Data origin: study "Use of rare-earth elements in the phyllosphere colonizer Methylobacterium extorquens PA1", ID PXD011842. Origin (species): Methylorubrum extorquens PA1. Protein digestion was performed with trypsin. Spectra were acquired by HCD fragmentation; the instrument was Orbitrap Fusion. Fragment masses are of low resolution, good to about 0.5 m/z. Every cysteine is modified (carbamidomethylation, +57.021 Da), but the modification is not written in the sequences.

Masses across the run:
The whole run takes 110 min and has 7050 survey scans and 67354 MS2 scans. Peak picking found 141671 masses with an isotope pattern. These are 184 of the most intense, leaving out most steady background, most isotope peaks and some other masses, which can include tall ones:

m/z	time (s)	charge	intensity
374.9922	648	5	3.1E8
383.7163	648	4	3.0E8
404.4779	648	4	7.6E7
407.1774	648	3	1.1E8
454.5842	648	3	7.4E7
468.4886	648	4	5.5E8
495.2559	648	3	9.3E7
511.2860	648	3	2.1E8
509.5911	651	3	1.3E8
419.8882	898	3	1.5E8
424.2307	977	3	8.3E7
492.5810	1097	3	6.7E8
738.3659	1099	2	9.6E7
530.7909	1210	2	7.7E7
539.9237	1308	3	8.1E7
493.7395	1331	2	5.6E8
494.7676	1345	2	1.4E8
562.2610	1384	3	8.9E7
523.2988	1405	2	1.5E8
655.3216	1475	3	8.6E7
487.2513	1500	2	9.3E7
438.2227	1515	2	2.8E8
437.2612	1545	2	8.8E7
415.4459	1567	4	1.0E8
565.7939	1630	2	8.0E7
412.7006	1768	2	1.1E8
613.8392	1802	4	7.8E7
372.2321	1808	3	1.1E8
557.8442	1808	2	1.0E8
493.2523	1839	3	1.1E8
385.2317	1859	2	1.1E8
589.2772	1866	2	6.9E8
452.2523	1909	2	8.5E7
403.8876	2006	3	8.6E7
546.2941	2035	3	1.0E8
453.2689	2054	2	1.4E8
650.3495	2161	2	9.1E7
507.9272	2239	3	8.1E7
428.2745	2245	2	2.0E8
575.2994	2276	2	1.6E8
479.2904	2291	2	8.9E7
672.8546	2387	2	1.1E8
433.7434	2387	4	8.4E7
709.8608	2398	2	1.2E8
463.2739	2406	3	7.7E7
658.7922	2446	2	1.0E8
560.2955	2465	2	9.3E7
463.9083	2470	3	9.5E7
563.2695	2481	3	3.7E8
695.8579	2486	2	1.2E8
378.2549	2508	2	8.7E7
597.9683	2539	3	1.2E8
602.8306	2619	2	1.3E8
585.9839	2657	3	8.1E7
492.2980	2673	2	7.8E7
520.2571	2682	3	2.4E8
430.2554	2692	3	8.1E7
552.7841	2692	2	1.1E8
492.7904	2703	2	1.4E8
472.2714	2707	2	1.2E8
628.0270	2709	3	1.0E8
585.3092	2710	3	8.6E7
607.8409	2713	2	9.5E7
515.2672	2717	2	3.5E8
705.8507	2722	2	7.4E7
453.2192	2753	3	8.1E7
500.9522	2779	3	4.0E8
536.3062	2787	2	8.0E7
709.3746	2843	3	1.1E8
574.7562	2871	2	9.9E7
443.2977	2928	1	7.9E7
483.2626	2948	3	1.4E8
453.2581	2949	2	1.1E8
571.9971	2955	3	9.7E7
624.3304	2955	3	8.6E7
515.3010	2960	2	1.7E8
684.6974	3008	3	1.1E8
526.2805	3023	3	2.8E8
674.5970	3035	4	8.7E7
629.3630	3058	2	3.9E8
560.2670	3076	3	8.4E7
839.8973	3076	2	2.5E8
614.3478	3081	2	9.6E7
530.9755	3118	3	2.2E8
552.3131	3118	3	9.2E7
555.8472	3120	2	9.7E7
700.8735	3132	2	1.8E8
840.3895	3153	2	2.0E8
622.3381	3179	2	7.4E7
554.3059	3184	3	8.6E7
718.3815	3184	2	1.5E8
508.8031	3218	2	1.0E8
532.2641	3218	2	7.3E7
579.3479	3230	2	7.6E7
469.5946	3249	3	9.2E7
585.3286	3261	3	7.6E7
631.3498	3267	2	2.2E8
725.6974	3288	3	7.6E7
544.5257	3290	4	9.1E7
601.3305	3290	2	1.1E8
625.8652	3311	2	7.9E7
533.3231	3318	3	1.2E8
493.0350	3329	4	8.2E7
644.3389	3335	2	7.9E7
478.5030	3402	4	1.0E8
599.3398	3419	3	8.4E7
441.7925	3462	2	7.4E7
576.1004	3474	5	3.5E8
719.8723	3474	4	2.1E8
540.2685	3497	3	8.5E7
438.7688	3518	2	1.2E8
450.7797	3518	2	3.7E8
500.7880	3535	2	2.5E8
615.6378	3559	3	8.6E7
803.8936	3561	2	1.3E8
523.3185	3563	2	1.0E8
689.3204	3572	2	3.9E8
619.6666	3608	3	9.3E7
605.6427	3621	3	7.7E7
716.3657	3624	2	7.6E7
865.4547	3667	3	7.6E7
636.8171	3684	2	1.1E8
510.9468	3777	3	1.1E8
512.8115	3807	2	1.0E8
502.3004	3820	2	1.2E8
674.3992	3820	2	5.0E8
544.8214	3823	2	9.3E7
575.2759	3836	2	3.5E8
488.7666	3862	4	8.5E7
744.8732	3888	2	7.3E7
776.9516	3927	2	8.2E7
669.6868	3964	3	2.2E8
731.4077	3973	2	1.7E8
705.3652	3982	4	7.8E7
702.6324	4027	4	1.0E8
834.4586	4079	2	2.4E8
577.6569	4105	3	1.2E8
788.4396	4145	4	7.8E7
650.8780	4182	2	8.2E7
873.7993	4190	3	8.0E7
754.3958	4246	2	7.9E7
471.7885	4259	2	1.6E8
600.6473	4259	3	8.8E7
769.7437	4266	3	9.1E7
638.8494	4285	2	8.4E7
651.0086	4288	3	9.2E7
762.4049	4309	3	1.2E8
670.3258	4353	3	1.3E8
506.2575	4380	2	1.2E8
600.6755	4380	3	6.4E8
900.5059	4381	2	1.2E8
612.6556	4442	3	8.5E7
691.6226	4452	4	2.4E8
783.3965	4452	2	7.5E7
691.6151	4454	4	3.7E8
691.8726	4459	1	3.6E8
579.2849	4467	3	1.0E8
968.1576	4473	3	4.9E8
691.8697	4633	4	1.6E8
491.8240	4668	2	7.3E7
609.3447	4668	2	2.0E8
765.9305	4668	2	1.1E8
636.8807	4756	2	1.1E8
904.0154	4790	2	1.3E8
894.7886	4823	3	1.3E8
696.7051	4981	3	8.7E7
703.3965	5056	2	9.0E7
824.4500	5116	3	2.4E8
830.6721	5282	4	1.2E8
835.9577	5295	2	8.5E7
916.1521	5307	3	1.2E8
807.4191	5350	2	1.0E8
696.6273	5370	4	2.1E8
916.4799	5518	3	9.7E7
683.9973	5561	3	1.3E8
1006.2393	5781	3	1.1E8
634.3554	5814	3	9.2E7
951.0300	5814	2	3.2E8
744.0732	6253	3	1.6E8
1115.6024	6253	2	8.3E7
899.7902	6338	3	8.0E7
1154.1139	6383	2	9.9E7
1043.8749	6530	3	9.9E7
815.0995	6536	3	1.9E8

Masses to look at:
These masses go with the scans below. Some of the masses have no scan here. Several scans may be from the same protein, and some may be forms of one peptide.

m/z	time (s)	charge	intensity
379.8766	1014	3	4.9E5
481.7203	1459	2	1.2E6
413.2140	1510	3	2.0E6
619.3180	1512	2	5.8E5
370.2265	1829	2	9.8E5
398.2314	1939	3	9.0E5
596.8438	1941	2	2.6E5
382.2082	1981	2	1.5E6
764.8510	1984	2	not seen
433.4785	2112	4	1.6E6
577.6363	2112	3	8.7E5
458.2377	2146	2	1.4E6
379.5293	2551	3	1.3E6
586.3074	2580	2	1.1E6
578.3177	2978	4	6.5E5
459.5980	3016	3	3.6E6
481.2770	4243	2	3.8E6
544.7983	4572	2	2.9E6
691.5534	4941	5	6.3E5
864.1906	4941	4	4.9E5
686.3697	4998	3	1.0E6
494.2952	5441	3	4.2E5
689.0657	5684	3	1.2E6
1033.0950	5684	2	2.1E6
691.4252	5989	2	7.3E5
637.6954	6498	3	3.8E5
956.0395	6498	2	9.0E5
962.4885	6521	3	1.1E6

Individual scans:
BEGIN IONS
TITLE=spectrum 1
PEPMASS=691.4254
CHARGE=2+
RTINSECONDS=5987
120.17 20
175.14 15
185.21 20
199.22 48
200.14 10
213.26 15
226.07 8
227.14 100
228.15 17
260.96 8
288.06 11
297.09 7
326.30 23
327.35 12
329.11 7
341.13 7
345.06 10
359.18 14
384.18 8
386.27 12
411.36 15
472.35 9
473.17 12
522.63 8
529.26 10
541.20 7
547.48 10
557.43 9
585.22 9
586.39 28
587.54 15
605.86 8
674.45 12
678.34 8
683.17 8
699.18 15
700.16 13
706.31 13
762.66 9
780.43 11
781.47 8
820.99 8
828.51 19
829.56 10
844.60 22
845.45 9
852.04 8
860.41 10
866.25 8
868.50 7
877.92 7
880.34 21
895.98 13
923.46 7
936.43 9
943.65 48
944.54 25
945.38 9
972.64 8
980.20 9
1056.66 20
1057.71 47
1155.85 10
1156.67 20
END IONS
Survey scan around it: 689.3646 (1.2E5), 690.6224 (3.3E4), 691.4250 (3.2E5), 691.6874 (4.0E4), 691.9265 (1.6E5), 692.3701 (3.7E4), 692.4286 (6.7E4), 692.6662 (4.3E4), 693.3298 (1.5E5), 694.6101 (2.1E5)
Matched peaks:
175.14  y1
359.18  y3
472.35  y4
586.39  y5
828.51  y7
943.65  y8
1056.66  y9
227.14  b2
326.30  b3
199.22  a2
411.36  a4
829.56  y7 M+1
944.54  y8 M+1
Peptide: LLVLDELNIALR
Reliability: secure, 99%
Other candidates: none in contention
Protein: Corrinoid adenosyltransferase (cobO, A0AAX3WIY0, Methylorubrum extorquens)

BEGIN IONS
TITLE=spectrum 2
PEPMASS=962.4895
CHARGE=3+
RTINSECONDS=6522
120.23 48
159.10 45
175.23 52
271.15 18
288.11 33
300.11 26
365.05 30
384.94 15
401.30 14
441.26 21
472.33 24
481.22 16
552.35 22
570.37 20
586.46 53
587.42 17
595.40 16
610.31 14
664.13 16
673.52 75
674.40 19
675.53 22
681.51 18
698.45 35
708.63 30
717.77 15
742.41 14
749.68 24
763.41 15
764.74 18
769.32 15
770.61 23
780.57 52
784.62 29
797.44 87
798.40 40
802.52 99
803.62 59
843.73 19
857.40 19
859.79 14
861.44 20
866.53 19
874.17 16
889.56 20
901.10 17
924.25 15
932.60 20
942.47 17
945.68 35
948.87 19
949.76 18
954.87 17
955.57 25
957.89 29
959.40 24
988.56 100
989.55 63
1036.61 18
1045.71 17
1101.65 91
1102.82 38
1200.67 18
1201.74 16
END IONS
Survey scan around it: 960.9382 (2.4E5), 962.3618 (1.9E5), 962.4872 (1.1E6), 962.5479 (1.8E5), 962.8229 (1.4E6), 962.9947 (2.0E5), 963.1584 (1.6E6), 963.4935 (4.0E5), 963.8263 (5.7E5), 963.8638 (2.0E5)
Matched peaks:
175.23  y1
288.11  y2
401.30  y3
472.33  y4
586.46  y5
673.52  y6
802.52  y7
988.56  y8
1101.65  y9
1200.67  y10
889.56  y15(2+)
698.45  b7
797.44  b8
843.73  b16(2+)
300.11  b3-17
866.53  a9
120.23  F immonium
159.10  W immonium
587.42  y5 M+1
674.40  y6 M+1
798.40  b8 M+1
803.62  y7 M+1
989.55  y8 M+1
1102.82  y9 M+1
1201.74  y10 M+1
Peptide: AMNPNGLVPTLEEDGFVLWESNAILR
Reliability: secure, 99%
Other candidates: none in contention
Protein: Glutathione S-transferase (BK022_08235, A0A1S1P248, Methylorubrum extorquens)

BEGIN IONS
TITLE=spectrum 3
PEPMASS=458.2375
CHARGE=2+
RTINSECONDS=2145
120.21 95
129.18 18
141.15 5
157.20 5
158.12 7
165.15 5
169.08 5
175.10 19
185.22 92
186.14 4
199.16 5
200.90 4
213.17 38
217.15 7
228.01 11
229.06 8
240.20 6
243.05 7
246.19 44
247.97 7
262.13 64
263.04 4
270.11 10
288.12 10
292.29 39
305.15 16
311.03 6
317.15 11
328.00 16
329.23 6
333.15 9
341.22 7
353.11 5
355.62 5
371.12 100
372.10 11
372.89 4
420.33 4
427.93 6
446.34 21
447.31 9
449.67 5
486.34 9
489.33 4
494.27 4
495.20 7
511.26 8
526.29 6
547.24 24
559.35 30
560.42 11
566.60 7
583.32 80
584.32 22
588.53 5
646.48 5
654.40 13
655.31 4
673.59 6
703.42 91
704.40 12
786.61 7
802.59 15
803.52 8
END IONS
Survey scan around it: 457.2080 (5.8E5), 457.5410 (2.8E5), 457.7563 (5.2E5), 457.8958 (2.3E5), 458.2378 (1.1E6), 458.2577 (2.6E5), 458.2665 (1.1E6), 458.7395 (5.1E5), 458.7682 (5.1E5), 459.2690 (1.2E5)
Matched peaks:
175.10  y1
371.12  y3
486.34  y4
583.32  y5
292.29  y5(2+)
654.40  y6
328.00  y6(2+)
262.13  b3
333.15  b4
157.20  y1-18
158.12  y1-17
305.15  a4
120.21  F immonium
372.10  y3 M+1
584.32  y5 M+1
655.31  y6 M+1
Peptide: GGFAPDPVR
Reliability: secure, 99%
Other candidates: none in contention
Protein: Pyridoxine 5'-phosphate synthase (pdxJ, A0A2N9AS72, Methylorubrum extorquens)

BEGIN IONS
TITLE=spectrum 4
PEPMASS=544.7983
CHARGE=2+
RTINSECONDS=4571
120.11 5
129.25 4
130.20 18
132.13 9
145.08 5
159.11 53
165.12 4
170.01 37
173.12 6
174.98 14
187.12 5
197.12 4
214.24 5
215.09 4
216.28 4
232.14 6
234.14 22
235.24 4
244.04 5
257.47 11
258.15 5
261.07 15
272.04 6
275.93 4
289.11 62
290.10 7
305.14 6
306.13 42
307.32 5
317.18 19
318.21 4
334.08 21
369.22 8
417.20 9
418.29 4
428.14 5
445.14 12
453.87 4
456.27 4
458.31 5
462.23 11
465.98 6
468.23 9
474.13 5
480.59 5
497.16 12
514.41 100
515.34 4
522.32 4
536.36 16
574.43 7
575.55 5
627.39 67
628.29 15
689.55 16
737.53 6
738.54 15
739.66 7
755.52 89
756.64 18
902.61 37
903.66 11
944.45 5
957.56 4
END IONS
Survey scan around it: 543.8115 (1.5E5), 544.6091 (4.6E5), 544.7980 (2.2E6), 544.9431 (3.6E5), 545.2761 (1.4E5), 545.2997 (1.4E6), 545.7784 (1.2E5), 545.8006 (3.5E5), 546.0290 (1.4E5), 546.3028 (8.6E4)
Matched peaks:
174.98  y1
417.20  y3
514.41  y4
627.39  y5
755.52  y6
902.61  y7
334.08  b2
462.23  b3
737.53  y6-18
738.54  y6-17
369.22  y6-18(2+)
445.14  b3-17
306.13  a2
120.11  F immonium
515.34  y4 M+1
628.29  y5 M+1
739.66  y6-17 M+1
756.64  y6 M+1
903.66  y7 M+1
Peptide: WFQLPLER
Reliability: secure, 98%
Other candidates: none in contention
Protein: Glutathione S-transferase (BK022_08235, A0A1S1P248, Methylorubrum extorquens)

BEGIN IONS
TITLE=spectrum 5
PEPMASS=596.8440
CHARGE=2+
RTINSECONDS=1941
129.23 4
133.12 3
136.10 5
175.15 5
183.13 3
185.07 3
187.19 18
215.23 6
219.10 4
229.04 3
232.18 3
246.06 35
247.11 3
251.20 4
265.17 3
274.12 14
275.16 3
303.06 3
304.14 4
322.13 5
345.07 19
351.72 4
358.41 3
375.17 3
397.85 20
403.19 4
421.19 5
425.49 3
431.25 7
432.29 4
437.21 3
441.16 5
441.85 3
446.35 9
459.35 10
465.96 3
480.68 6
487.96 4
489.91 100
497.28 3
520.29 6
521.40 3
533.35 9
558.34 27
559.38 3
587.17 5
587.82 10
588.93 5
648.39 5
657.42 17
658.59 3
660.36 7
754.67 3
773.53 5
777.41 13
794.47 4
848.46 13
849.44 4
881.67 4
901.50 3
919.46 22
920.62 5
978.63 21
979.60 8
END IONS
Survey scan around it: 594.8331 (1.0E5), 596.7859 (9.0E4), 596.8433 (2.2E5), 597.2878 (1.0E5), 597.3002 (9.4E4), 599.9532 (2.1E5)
Matched peaks:
175.15  y1
232.18  y2
345.07  y3
459.35  y5
558.34  y6
657.42  y7
794.47  y8
397.85  y8(2+)
978.63  y10
489.91  y10(2+)
848.46  b9
777.41  y8-17
773.53  b8-18
187.19  a2
587.82  p-18(2+)
559.38  y6 M+1
658.59  y7 M+1
849.44  b9 M+1
979.60  y10 M+1
Peptide: TLPSHVVGGIGR
Reliability: secure, 99%
Other candidates: none in contention
Protein: RsmB/NOP family class I SAM-dependent RNA methyltransferase (KEC54_03030, A0AAX3WGC5, Methylorubrum extorquens)

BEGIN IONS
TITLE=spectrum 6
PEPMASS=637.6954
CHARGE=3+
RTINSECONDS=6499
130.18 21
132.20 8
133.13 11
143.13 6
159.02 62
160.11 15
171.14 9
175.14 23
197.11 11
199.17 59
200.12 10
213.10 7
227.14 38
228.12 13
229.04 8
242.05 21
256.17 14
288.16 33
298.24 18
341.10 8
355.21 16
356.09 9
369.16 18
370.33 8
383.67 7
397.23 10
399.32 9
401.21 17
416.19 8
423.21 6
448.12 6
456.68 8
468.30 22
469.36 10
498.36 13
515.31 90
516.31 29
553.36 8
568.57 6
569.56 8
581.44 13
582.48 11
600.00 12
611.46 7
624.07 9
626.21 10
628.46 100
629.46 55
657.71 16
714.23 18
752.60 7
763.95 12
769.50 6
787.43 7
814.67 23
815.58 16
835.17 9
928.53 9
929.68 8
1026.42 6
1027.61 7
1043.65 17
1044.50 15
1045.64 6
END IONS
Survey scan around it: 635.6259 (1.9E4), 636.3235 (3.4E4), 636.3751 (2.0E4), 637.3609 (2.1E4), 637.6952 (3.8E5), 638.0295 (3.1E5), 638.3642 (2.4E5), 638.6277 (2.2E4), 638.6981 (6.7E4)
Matched peaks:
175.14  y1
288.16  y2
401.21  y3
515.31  y4
628.46  y5
928.53  y7
1043.65  y8
227.14  b2
298.24  b3
369.16  b4
468.30  b5
581.44  b6
399.32  b8(2+)
611.46  y5-17
1026.42  y8-17
199.17  a2
553.36  a6
159.02  W immonium
516.31  y4 M+1
Peptide: LLAAVIDTADNWINILR
Reliability: secure, 99%
Other candidates: none in contention
Protein: GNAT family N-acetyltransferase (BK022_22995, A0A1S1P2S8, Methylorubrum extorquens)

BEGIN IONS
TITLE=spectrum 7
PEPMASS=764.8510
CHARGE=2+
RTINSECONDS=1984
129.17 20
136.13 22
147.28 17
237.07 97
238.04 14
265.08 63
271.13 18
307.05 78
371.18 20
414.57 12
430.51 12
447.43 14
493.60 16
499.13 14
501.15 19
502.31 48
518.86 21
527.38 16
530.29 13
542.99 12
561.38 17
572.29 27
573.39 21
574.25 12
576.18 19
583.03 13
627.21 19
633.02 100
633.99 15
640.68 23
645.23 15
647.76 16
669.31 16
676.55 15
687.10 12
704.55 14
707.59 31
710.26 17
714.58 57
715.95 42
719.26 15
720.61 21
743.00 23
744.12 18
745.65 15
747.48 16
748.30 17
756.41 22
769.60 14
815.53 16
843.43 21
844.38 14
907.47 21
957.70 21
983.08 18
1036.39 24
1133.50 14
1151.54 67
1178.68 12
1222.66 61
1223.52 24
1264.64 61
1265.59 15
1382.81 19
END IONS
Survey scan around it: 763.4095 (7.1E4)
Matched peaks:
147.28  y1
307.05  y2
707.59  y5
907.47  y7
1036.39  y8
518.86  y8(2+)
1151.54  y9
1264.64  y10
633.02  y10(2+)
714.58  y11(2+)
265.08  b2
1222.66  b10
1382.81  b11
129.17  y1-18
1133.50  y9-18
237.07  a2
136.13  Y immonium
1223.52  b10 M+1
1265.59  y10 M+1
Peptide: TYLDETVREDCK
Reliability: secure, 99%
Other candidates: none in contention
Protein: Lipoprotein (BK022_09385, A0A1S1P1J2, Methylorubrum extorquens)

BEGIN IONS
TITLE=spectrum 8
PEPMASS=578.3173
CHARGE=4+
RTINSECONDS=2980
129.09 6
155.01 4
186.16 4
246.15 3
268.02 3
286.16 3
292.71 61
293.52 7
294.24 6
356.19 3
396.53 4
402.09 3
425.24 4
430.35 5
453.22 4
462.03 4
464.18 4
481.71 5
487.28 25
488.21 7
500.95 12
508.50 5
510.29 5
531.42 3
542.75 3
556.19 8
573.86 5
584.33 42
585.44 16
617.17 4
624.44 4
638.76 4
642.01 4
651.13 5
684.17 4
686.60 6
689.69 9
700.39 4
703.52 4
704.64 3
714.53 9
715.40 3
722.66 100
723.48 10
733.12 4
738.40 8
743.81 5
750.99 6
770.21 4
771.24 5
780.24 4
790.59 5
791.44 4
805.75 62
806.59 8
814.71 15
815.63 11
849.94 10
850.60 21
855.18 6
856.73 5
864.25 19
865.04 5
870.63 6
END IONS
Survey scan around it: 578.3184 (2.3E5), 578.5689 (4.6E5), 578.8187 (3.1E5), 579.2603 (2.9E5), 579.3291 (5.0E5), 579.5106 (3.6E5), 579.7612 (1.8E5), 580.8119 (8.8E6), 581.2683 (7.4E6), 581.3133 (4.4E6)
Matched peaks:
246.15  y2
430.35  y4
487.28  y5
584.33  y6
292.71  y6(2+)
722.66  b13(2+)
814.71  b15(2+)
864.25  b16(2+)
850.60  y9-17
805.75  b15-18(2+)
488.21  y5 M+1
585.44  y6 M+1
Peptide: APTPNRRPPPPFDPSVPGLAAR
Reliability: probable, 90%
Other candidates: none in contention
Protein: RsmB/NOP family class I SAM-dependent RNA methyltransferase (KEC54_03030, A0AAX3WGC5, Methylorubrum extorquens)

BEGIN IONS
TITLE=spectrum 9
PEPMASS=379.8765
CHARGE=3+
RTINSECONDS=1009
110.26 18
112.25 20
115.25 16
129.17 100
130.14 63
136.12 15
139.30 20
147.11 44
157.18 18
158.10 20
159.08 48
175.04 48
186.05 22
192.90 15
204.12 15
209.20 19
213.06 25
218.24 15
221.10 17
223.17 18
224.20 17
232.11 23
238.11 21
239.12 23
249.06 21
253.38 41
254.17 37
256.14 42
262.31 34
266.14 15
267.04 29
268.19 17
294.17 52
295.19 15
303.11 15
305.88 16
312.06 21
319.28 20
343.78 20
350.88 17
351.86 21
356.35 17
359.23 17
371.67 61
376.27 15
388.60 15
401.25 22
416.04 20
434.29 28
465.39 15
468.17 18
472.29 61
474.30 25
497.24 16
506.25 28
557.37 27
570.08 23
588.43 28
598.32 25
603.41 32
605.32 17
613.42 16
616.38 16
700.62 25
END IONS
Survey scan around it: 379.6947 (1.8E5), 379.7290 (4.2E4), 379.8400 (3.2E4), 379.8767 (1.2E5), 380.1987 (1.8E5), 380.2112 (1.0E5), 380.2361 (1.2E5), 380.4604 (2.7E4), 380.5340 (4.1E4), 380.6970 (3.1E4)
Matched peaks:
147.11  y1
434.29  y3
294.17  b2
506.25  b4
605.32  b5
303.11  b5(2+)
266.14  a2
129.17  a1 or y1-18
110.26  H immonium
159.08  W immonium
Peptide: RHPDVVWTK
Reliability: probable, 95%
Other candidates: none in contention
Protein: RsmB/NOP family class I SAM-dependent RNA methyltransferase (KEC54_03030, A0AAX3WGC5, Methylorubrum extorquens)

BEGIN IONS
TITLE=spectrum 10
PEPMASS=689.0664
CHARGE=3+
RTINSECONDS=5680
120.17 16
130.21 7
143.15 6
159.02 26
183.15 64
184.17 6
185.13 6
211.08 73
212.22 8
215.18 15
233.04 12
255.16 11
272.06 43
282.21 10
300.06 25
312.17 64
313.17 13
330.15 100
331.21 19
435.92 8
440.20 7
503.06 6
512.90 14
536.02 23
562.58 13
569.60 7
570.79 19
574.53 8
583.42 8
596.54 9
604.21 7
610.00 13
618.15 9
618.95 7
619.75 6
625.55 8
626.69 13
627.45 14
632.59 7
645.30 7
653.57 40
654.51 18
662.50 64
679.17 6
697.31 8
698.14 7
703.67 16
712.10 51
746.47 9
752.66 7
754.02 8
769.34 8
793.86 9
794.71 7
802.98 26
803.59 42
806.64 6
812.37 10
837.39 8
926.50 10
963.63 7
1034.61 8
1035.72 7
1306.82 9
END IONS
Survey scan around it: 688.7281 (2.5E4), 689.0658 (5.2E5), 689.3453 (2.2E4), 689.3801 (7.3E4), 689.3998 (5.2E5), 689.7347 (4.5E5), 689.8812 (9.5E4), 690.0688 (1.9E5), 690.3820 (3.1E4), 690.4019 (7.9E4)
Matched peaks:
120.17  y1
233.04  y2
330.15  y3
300.06  b2
926.50  b8
583.42  b11(2+)
626.69  b12(2+)
662.50  b13(2+)
712.10  b14(2+)
812.37  b16(2+)
215.18  y2-18
312.17  y3-18
282.21  b2-18
440.20  b4-18
653.57  b13-18(2+)
802.98  b16-18(2+)
272.06  a2
618.15  b12-18(2+) or b12-17(2+)
159.02  W immonium
Peptide: WLGTLAQRPAASAVLSLPLT
Reliability: secure, 99%
Other candidates: none in contention
Protein: Glutathione S-transferase (BK022_08235, A0A1S1P248, Methylorubrum extorquens)

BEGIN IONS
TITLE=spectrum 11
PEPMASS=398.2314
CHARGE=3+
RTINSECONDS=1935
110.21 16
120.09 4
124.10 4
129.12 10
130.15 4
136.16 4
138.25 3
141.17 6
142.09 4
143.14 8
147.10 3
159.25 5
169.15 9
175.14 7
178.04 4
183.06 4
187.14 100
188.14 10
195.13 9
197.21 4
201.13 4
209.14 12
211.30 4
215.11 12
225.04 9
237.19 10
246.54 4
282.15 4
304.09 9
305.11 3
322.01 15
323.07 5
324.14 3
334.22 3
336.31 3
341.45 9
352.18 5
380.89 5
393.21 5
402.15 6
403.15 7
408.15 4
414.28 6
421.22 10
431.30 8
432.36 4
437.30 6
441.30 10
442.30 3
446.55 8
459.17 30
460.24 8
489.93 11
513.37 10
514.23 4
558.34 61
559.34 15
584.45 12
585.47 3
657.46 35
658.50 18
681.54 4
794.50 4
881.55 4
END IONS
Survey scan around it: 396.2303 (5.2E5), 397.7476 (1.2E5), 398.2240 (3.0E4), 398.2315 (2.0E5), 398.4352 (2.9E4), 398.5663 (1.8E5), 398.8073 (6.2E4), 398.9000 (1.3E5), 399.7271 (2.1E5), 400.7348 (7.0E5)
The same neutral mass as scan 5, in a different charge state and at about the same time. Shared peaks include that scan's y1, y5, y6, y7, y8 and y10(2+).
Matched peaks:
175.14  y1
402.15  y4
459.17  y5
558.34  y6
657.46  y7
794.50  y8
881.55  y9
489.93  y10(2+)
215.11  b2
197.21  b2-18
187.14  a2
441.30  y9(2+) or y5-18
110.21  H immonium
460.24  y5 M+1
559.34  y6 M+1
658.50  y7 M+1
Peptide: TLPSHVVGGIGR
Reliability: secure, 99%
Other candidates: none in contention
Protein: RsmB/NOP family class I SAM-dependent RNA methyltransferase (KEC54_03030, A0AAX3WGC5, Methylorubrum extorquens)

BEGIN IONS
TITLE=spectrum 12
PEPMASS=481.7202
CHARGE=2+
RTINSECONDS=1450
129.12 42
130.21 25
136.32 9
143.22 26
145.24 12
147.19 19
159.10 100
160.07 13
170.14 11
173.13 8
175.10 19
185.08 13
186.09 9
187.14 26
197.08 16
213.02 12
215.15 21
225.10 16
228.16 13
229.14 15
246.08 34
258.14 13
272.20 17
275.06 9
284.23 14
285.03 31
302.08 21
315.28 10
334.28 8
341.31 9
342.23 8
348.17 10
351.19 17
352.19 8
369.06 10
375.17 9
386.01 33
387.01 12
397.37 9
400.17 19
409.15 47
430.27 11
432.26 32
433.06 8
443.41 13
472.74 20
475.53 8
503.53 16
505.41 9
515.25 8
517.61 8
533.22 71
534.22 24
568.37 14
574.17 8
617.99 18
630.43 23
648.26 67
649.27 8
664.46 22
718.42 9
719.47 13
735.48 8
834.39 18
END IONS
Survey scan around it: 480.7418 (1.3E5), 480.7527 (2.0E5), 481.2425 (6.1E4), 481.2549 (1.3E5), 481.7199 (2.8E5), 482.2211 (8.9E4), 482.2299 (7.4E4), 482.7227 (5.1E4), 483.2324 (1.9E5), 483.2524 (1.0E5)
Matched peaks:
175.10  y1
246.08  y2
375.17  y3
432.26  y4
533.22  y5
648.26  y6
834.39  y7
129.12  b2
228.16  y2-18
229.14  y2-17
515.25  y5-18
472.74  p-18(2+)
159.10  W immonium
534.22  y5 M+1
649.27  y6 M+1
Peptide: GAWDTGEAR
Reliability: secure, 99%
Other candidates: none in contention
Protein: Corrinoid adenosyltransferase (cobO, A0AAX3WIY0, Methylorubrum extorquens)

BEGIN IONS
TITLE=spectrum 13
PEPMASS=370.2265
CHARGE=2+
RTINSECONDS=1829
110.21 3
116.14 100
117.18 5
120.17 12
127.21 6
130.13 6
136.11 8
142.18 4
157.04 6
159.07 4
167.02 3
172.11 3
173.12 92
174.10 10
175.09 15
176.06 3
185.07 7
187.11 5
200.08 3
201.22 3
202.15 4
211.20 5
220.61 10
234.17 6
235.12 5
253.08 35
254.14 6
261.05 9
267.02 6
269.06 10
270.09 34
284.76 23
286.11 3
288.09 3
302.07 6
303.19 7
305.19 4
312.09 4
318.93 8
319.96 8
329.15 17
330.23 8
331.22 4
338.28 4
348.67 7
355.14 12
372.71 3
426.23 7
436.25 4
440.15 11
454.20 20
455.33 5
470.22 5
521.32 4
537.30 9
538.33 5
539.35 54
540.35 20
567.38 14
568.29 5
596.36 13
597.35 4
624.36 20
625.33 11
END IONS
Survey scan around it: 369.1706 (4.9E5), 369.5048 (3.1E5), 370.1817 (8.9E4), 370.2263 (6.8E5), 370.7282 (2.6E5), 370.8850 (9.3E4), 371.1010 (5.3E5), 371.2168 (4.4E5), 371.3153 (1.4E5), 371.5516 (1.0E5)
Matched peaks:
116.14  y1
173.12  y2
286.11  y3
470.22  y5
270.09  b2
454.20  b4
567.38  b5
624.36  b6
253.08  b2-17
436.25  b4-18
596.36  a6
455.33  b4 M+1
568.29  b5 M+1
625.33  b6 M+1
Peptide: LRPSIGP
Reliability: secure, 99%
Other candidates: none in contention
Protein: GNAT family N-acetyltransferase (BK022_22995, A0A1S1P2S8, Methylorubrum extorquens)

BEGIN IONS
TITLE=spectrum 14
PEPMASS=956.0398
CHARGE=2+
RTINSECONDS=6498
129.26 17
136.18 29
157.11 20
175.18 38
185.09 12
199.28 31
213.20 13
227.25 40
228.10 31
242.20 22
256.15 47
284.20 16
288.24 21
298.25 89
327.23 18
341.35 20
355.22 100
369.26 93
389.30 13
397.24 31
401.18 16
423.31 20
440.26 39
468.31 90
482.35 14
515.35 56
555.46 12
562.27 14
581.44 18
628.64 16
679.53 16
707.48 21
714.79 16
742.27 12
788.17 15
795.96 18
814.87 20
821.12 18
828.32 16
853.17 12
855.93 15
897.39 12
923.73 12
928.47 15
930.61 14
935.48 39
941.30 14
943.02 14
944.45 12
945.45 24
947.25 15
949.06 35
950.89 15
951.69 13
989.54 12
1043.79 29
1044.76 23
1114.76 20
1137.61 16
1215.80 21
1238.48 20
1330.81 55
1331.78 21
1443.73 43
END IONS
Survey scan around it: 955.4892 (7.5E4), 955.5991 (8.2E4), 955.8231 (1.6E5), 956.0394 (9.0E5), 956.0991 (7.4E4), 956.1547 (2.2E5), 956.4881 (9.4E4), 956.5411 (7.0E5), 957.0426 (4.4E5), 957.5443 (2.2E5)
The same neutral mass as scan 6, in a different charge state and at about the same time. The peaks in common include scan 6's b4, b5, b6, y1, y2, y3, y4 and y7.
Matched peaks:
175.18  y1
288.24  y2
401.18  y3
515.35  y4
928.47  y7
1114.76  y9
1215.80  y10
1330.81  y11
1443.73  y12
227.25  b2
298.25  b3
369.26  b4
468.31  b5
581.44  b6
157.11  y1-18
199.28  a2
341.35  a4
947.25  p-18(2+)
1331.78  y11 M+1
Peptide: LLAAVIDTADNWINILR
Reliability: secure, 99%
Other candidates: none in contention
Protein: GNAT family N-acetyltransferase (BK022_22995, A0A1S1P2S8, Methylorubrum extorquens)

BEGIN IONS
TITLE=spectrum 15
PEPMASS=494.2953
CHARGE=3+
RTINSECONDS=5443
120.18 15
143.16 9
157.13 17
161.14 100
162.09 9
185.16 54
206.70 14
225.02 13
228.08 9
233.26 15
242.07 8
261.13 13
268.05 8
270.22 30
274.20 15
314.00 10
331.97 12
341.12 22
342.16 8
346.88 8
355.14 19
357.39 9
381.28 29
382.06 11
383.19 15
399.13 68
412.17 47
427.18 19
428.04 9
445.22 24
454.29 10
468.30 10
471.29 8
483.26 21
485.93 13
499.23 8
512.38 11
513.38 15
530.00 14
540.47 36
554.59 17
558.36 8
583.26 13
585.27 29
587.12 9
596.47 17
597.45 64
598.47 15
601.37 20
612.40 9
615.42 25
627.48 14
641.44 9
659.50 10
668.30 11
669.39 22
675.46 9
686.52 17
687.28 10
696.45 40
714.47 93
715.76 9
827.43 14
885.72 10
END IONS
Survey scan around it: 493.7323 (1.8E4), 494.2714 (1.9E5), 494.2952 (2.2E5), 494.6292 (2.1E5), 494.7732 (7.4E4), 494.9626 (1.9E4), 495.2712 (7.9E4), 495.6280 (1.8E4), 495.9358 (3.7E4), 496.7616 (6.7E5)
Matched peaks: nothing assigned
Peptide: no confident match

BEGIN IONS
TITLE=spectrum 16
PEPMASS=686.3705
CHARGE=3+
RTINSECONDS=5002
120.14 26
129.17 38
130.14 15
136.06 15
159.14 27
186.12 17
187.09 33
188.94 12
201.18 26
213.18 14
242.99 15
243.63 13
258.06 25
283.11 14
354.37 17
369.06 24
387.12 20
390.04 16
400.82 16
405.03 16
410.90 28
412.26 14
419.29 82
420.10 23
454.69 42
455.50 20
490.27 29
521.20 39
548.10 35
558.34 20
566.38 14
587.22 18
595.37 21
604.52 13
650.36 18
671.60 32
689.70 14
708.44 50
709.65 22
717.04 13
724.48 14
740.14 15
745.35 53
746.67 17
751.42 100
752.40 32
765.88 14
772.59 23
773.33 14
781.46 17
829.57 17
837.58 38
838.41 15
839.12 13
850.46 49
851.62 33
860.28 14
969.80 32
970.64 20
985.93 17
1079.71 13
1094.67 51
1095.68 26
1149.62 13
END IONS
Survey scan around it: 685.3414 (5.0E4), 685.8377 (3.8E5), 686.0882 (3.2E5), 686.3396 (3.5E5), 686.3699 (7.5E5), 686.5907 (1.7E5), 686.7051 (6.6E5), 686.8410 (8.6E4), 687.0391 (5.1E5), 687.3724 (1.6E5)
Matched peaks:
390.04  y4
521.20  y5
650.36  y6
751.42  y7
850.46  y8
1149.62  y11
186.12  b2
595.37  b6
708.44  b7
837.58  b8
419.29  b8(2+)
454.69  b9(2+)
490.27  b10(2+)
1094.67  b11
548.10  b11(2+)
604.52  b12(2+)
129.17  y1-18
752.40  y7 M+1
838.41  b8 M+1
851.62  y8 M+1
1095.68  b11 M+1
Peptide: NAKPALIEAADLVTEMGSVK
Reliability: secure, 99%
Other candidates: none in contention
Protein: Corrinoid adenosyltransferase (cobO, A0AAX3WIY0, Methylorubrum extorquens)

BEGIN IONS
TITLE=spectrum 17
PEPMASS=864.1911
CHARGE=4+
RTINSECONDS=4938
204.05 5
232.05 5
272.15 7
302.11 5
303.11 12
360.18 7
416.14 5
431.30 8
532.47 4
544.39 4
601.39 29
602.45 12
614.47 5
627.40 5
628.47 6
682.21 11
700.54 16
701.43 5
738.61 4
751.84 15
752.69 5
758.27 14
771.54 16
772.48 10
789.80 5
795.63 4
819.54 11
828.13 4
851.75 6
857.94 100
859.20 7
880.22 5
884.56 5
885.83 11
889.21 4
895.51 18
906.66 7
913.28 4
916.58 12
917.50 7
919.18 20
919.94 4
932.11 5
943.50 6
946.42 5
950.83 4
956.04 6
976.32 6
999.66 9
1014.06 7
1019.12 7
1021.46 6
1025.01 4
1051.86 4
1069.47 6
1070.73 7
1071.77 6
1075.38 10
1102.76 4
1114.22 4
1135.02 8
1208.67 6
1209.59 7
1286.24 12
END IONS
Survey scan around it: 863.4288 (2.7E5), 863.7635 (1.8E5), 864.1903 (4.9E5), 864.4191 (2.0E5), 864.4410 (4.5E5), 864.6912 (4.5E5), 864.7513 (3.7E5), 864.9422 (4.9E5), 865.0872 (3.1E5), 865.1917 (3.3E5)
Matched peaks:
360.18  y3
431.30  y4
544.39  y5
601.39  y6
700.54  y7
771.54  y8
884.56  y9
999.66  y10
1070.73  y11
906.66  y18(2+)
956.04  y19(2+)
1075.38  y31(3+)
232.05  b2
303.11  b3
416.14  b4
1208.67  b11
885.83  b17(2+)
1019.12  b19(2+)
819.54  b23(3+)
919.18  b26(3+)
602.45  y6 M+1
701.43  y7 M+1
1071.77  y11 M+1
Peptide: CAALLDQHLADTPHVAGEHFSIADIAVGLAANR
Reliability: secure, 99%
Other candidates: none in contention
Protein: Glutathione S-transferase (BK022_08235, A0A1S1P248, Methylorubrum extorquens)

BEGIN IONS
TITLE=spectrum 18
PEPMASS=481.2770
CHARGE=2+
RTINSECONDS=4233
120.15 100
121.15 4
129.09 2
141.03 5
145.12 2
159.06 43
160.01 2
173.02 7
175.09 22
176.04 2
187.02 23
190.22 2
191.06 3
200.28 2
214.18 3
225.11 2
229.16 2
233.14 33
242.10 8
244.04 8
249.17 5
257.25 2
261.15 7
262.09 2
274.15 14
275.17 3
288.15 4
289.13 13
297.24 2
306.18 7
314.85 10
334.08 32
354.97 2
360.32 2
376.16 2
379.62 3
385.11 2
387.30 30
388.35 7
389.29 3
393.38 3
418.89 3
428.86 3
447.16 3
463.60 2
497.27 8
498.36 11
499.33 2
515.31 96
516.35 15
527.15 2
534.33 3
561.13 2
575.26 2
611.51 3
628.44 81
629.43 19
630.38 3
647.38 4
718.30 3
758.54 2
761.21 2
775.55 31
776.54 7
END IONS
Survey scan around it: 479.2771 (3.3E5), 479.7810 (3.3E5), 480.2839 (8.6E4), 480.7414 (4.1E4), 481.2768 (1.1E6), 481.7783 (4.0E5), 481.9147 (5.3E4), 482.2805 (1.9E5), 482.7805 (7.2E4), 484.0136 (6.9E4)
Matched peaks:
175.09  y1
274.15  y2
387.30  y3
515.31  y4
628.44  y5
314.85  y5(2+)
775.55  y6
187.02  b2
334.08  b3
447.16  b4
575.26  b5
497.27  y4-18
498.36  y4-17
159.06  a2
306.18  a3
120.15  F immonium
499.33  y4-17 M+1
516.35  y4 M+1
629.43  y5 M+1
776.54  y6 M+1
Peptide: DAFLQLVR
Reliability: secure, 99%
Other candidates: none in contention
Protein: Glutathione S-transferase (BK022_08235, A0A1S1P248, Methylorubrum extorquens)

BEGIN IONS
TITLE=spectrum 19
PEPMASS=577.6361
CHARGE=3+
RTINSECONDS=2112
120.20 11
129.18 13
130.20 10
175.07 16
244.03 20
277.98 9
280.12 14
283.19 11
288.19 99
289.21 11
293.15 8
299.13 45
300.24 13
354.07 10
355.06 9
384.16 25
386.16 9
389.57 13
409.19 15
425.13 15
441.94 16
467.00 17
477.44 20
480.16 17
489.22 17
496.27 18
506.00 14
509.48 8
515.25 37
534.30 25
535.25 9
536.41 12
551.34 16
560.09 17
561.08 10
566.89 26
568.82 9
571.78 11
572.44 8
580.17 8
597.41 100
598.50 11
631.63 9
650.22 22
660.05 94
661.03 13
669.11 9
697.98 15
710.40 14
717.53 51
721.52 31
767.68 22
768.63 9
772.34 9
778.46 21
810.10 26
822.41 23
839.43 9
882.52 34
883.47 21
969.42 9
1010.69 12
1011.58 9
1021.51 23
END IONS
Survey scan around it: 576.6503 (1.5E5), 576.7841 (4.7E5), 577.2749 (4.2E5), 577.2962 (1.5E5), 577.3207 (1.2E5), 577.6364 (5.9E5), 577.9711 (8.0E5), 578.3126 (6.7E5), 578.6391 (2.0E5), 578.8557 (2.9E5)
Matched peaks:
175.07  y1
288.19  y2
496.27  y4
597.41  y5
299.13  y5(2+)
710.40  y6
767.68  y7
882.52  y8
477.44  y9(2+)
1010.69  y10
506.00  y10(2+)
280.12  b3
409.19  b4
480.16  b5
650.22  b7
721.52  b8
778.46  b9
1021.51  b12
717.53  y15-18(2+)
425.13  y3 or b10(2+)
441.94  y8(2+) or y14(3+)
571.78  p-18(3+)
598.50  y5 M+1
768.63  y7 M+1
883.47  y8 M+1
1011.58  y10 M+1
Peptide: AAHEAVAAGADGITAHLR
Reliability: secure, 99%
Other candidates: none in contention
Protein: Pyridoxine 5'-phosphate synthase (pdxJ, A0A2N9AS72, Methylorubrum extorquens)

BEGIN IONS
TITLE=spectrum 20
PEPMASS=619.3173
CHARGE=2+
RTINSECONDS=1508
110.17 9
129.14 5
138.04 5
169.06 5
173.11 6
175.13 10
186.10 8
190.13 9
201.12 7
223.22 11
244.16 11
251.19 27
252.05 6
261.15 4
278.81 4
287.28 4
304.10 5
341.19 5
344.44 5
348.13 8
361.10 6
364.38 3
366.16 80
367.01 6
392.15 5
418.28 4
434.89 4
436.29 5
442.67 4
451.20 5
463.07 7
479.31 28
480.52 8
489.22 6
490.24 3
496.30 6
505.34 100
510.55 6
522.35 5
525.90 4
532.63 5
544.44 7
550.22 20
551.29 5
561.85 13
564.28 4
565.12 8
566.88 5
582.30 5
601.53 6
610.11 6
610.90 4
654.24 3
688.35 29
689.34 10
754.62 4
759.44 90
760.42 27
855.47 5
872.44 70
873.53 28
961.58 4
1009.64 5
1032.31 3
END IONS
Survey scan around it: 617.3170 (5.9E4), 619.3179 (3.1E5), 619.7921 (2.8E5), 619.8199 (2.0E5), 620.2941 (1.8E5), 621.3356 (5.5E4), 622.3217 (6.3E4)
Matched peaks:
175.13  y1
304.10  y2
361.10  y3
489.22  y4
688.35  y6
759.44  y7
872.44  y8
1009.64  y9
505.34  y9(2+)
561.85  y10(2+)
366.16  b3
479.31  b4
550.22  b5
855.47  y8-17
348.13  b3-18
201.12  a2
451.20  a4
522.35  a5
110.17  H immonium
367.01  b3 M+1
551.29  b5 M+1
689.34  y6 M+1
760.42  y7 M+1
873.53  y8 M+1
Peptide: DLHLAAQQGER
Reliability: secure, 99%
Other candidates: none in contention
Protein: GNAT family N-acetyltransferase (BK022_22995, A0A1S1P2S8, Methylorubrum extorquens)

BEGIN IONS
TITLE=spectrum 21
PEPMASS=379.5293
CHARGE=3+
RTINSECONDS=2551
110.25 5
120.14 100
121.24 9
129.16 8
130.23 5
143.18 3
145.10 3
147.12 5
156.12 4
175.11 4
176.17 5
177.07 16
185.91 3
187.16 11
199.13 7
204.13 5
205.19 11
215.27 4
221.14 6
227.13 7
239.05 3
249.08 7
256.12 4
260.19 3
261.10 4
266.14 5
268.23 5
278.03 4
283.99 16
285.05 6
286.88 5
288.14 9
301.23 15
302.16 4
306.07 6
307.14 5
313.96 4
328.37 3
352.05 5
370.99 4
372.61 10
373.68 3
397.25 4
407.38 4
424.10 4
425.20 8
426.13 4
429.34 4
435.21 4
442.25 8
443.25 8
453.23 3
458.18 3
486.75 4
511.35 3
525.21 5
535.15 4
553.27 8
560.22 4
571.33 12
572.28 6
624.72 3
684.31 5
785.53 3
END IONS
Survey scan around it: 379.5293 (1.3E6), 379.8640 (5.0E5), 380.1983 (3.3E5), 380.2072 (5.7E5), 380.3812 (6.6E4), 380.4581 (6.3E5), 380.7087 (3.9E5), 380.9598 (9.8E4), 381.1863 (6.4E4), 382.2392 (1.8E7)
Matched peaks:
147.12  y1
442.25  y4
571.33  y5
684.31  y6
785.53  y7
205.19  b2
352.05  b3
453.23  b4
187.16  b2-18
177.07  a2
283.99  y2 or b5(2+)
120.14  F immonium
572.28  y5 M+1
Peptide: FGFTIEGTHK
Reliability: secure, 99%
Other candidates: none in contention
Protein: GNAT family N-acetyltransferase (BK022_22995, A0A1S1P2S8, Methylorubrum extorquens)

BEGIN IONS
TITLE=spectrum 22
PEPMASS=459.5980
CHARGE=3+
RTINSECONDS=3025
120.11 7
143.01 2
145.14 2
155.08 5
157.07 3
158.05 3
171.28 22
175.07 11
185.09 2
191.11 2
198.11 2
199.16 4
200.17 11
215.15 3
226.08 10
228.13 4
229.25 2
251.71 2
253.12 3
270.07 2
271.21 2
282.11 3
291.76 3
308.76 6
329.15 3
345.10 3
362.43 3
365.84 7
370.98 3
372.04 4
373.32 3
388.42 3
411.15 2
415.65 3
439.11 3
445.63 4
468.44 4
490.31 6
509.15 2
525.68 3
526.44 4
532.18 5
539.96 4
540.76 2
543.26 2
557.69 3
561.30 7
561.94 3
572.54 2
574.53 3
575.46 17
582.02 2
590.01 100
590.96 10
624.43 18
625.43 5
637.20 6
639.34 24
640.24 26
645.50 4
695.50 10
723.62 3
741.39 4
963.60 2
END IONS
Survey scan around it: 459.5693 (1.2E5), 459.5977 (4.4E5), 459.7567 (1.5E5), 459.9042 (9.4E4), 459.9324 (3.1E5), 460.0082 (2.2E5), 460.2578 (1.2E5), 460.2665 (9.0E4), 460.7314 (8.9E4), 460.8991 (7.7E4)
Matched peaks:
175.07  y1
639.34  y5
490.31  y8(2+)
561.30  y10(2+)
590.01  y11(2+)
199.16  b2
226.08  b6-18(2+)
171.28  a2
228.13  a3
120.11  F immonium
Peptide: VVGAAALRPFYGR
Reliability: secure, 99%
Other candidates: none in contention
Protein: GNAT family N-acetyltransferase (BK022_22995, A0A1S1P2S8, Methylorubrum extorquens)

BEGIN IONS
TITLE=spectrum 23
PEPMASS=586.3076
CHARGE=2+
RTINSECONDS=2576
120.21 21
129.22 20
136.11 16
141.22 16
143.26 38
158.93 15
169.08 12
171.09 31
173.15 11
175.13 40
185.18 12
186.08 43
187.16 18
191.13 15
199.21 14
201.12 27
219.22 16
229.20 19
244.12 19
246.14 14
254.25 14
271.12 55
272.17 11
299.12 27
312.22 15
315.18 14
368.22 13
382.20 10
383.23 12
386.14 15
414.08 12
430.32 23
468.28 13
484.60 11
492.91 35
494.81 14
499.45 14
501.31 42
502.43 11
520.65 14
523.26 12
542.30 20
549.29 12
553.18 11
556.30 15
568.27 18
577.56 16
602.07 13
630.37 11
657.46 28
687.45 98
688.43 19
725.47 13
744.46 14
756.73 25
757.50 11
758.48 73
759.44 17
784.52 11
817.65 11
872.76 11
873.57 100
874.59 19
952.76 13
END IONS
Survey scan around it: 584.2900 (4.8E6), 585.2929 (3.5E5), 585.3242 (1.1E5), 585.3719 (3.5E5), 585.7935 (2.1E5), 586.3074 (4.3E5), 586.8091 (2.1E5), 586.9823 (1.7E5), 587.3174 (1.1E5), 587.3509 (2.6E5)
Matched peaks:
175.13  y1
246.14  y2
430.32  y4
501.31  y5
630.37  y6
687.45  y7
758.48  y8
873.57  y9
129.22  b2
186.08  b3
299.12  b4
542.30  b7
229.20  y2-17
577.56  p-18(2+)
502.43  y5 M+1
688.43  y7 M+1
759.44  y8 M+1
874.59  y9 M+1
Peptide: GAGLDAGEAALAR
Reliability: secure, 99%
Other candidates: none in contention
Protein: RsmB/NOP family class I SAM-dependent RNA methyltransferase (KEC54_03030, A0AAX3WGC5, Methylorubrum extorquens)

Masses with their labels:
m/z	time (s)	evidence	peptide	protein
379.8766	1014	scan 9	RHPDVVWTK	RsmB/NOP family class I SAM-dependent RNA methyltransferase (A0AAX3WGC5)
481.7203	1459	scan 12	GAWDTGEAR	cobO
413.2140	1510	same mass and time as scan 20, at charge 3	DLHLAAQQGER	GNAT family N-acetyltransferase (A0A1S1P2S8)
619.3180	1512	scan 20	DLHLAAQQGER	GNAT family N-acetyltransferase (A0A1S1P2S8)
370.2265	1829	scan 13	LRPSIGP	GNAT family N-acetyltransferase (A0A1S1P2S8)
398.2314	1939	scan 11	TLPSHVVGGIGR	RsmB/NOP family class I SAM-dependent RNA methyltransferase (A0AAX3WGC5)
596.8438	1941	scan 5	TLPSHVVGGIGR	RsmB/NOP family class I SAM-dependent RNA methyltransferase (A0AAX3WGC5)
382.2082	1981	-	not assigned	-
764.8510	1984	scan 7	TYLDETVREDCK	Lipoprotein (A0A1S1P1J2)
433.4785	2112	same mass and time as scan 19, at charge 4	AAHEAVAAGADGITAHLR	pdxJ
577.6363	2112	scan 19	AAHEAVAAGADGITAHLR	pdxJ
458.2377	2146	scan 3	GGFAPDPVR	pdxJ
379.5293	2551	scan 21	FGFTIEGTHK	GNAT family N-acetyltransferase (A0A1S1P2S8)
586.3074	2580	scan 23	GAGLDAGEAALAR	RsmB/NOP family class I SAM-dependent RNA methyltransferase (A0AAX3WGC5)
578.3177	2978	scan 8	APTPNRRPPPPFDPSVPGLAAR	RsmB/NOP family class I SAM-dependent RNA methyltransferase (A0AAX3WGC5)
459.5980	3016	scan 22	VVGAAALRPFYGR	GNAT family N-acetyltransferase (A0A1S1P2S8)
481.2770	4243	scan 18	DAFLQLVR	Glutathione S-transferase (A0A1S1P248)
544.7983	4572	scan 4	WFQLPLER	Glutathione S-transferase (A0A1S1P248)
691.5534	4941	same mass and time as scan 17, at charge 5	CAALLDQHLADTPHVAGEHFSIADIAVGLAANR	Glutathione S-transferase (A0A1S1P248)
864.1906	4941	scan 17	CAALLDQHLADTPHVAGEHFSIADIAVGLAANR	Glutathione S-transferase (A0A1S1P248)
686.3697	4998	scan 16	NAKPALIEAADLVTEMGSVK	cobO
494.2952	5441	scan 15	not assigned	-
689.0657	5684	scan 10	WLGTLAQRPAASAVLSLPLT	Glutathione S-transferase (A0A1S1P248)
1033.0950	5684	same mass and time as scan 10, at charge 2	WLGTLAQRPAASAVLSLPLT	Glutathione S-transferase (A0A1S1P248)
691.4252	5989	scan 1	LLVLDELNIALR	cobO
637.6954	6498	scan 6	LLAAVIDTADNWINILR	GNAT family N-acetyltransferase (A0A1S1P2S8)
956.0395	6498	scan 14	LLAAVIDTADNWINILR	GNAT family N-acetyltransferase (A0A1S1P2S8)
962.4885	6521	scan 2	AMNPNGLVPTLEEDGFVLWESNAILR	Glutathione S-transferase (A0A1S1P248)

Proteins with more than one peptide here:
- Scans 1, 12 and 16: 3 peptides of Corrinoid adenosyltransferase (cobO, A0AAX3WIY0, Methylorubrum extorquens). These scans cover residues 69-77, 127-138 and 166-185 of its 200 residues.
- Scans 2, 4, 10, 17 and 18: 5 peptides of Glutathione S-transferase (BK022_08235, A0A1S1P248, Methylorubrum extorquens). These scans cover residues 34-59, 98-105, 126-166 and 175-194 of its 194 residues.
- Scans 3 and 19: 2 peptides of Pyridoxine 5'-phosphate synthase (pdxJ, A0A2N9AS72, Methylorubrum extorquens). These scans cover residues 21-47 of its 249 residues.
- Scans 5, 8, 9, 11 and 23: 4 peptides of RsmB/NOP family class I SAM-dependent RNA methyltransferase (KEC54_03030, A0AAX3WGC5, Methylorubrum extorquens). These scans cover residues 2-23, 52-64, 339-347 and 427-438 of its 454 residues.
- Scans 6, 13, 14, 20, 21 and 22: 5 peptides of GNAT family N-acetyltransferase (BK022_22995, A0A1S1P2S8, Methylorubrum extorquens). These scans cover residues 51-74, 98-114, 133-142 and 160-166 of its 166 residues.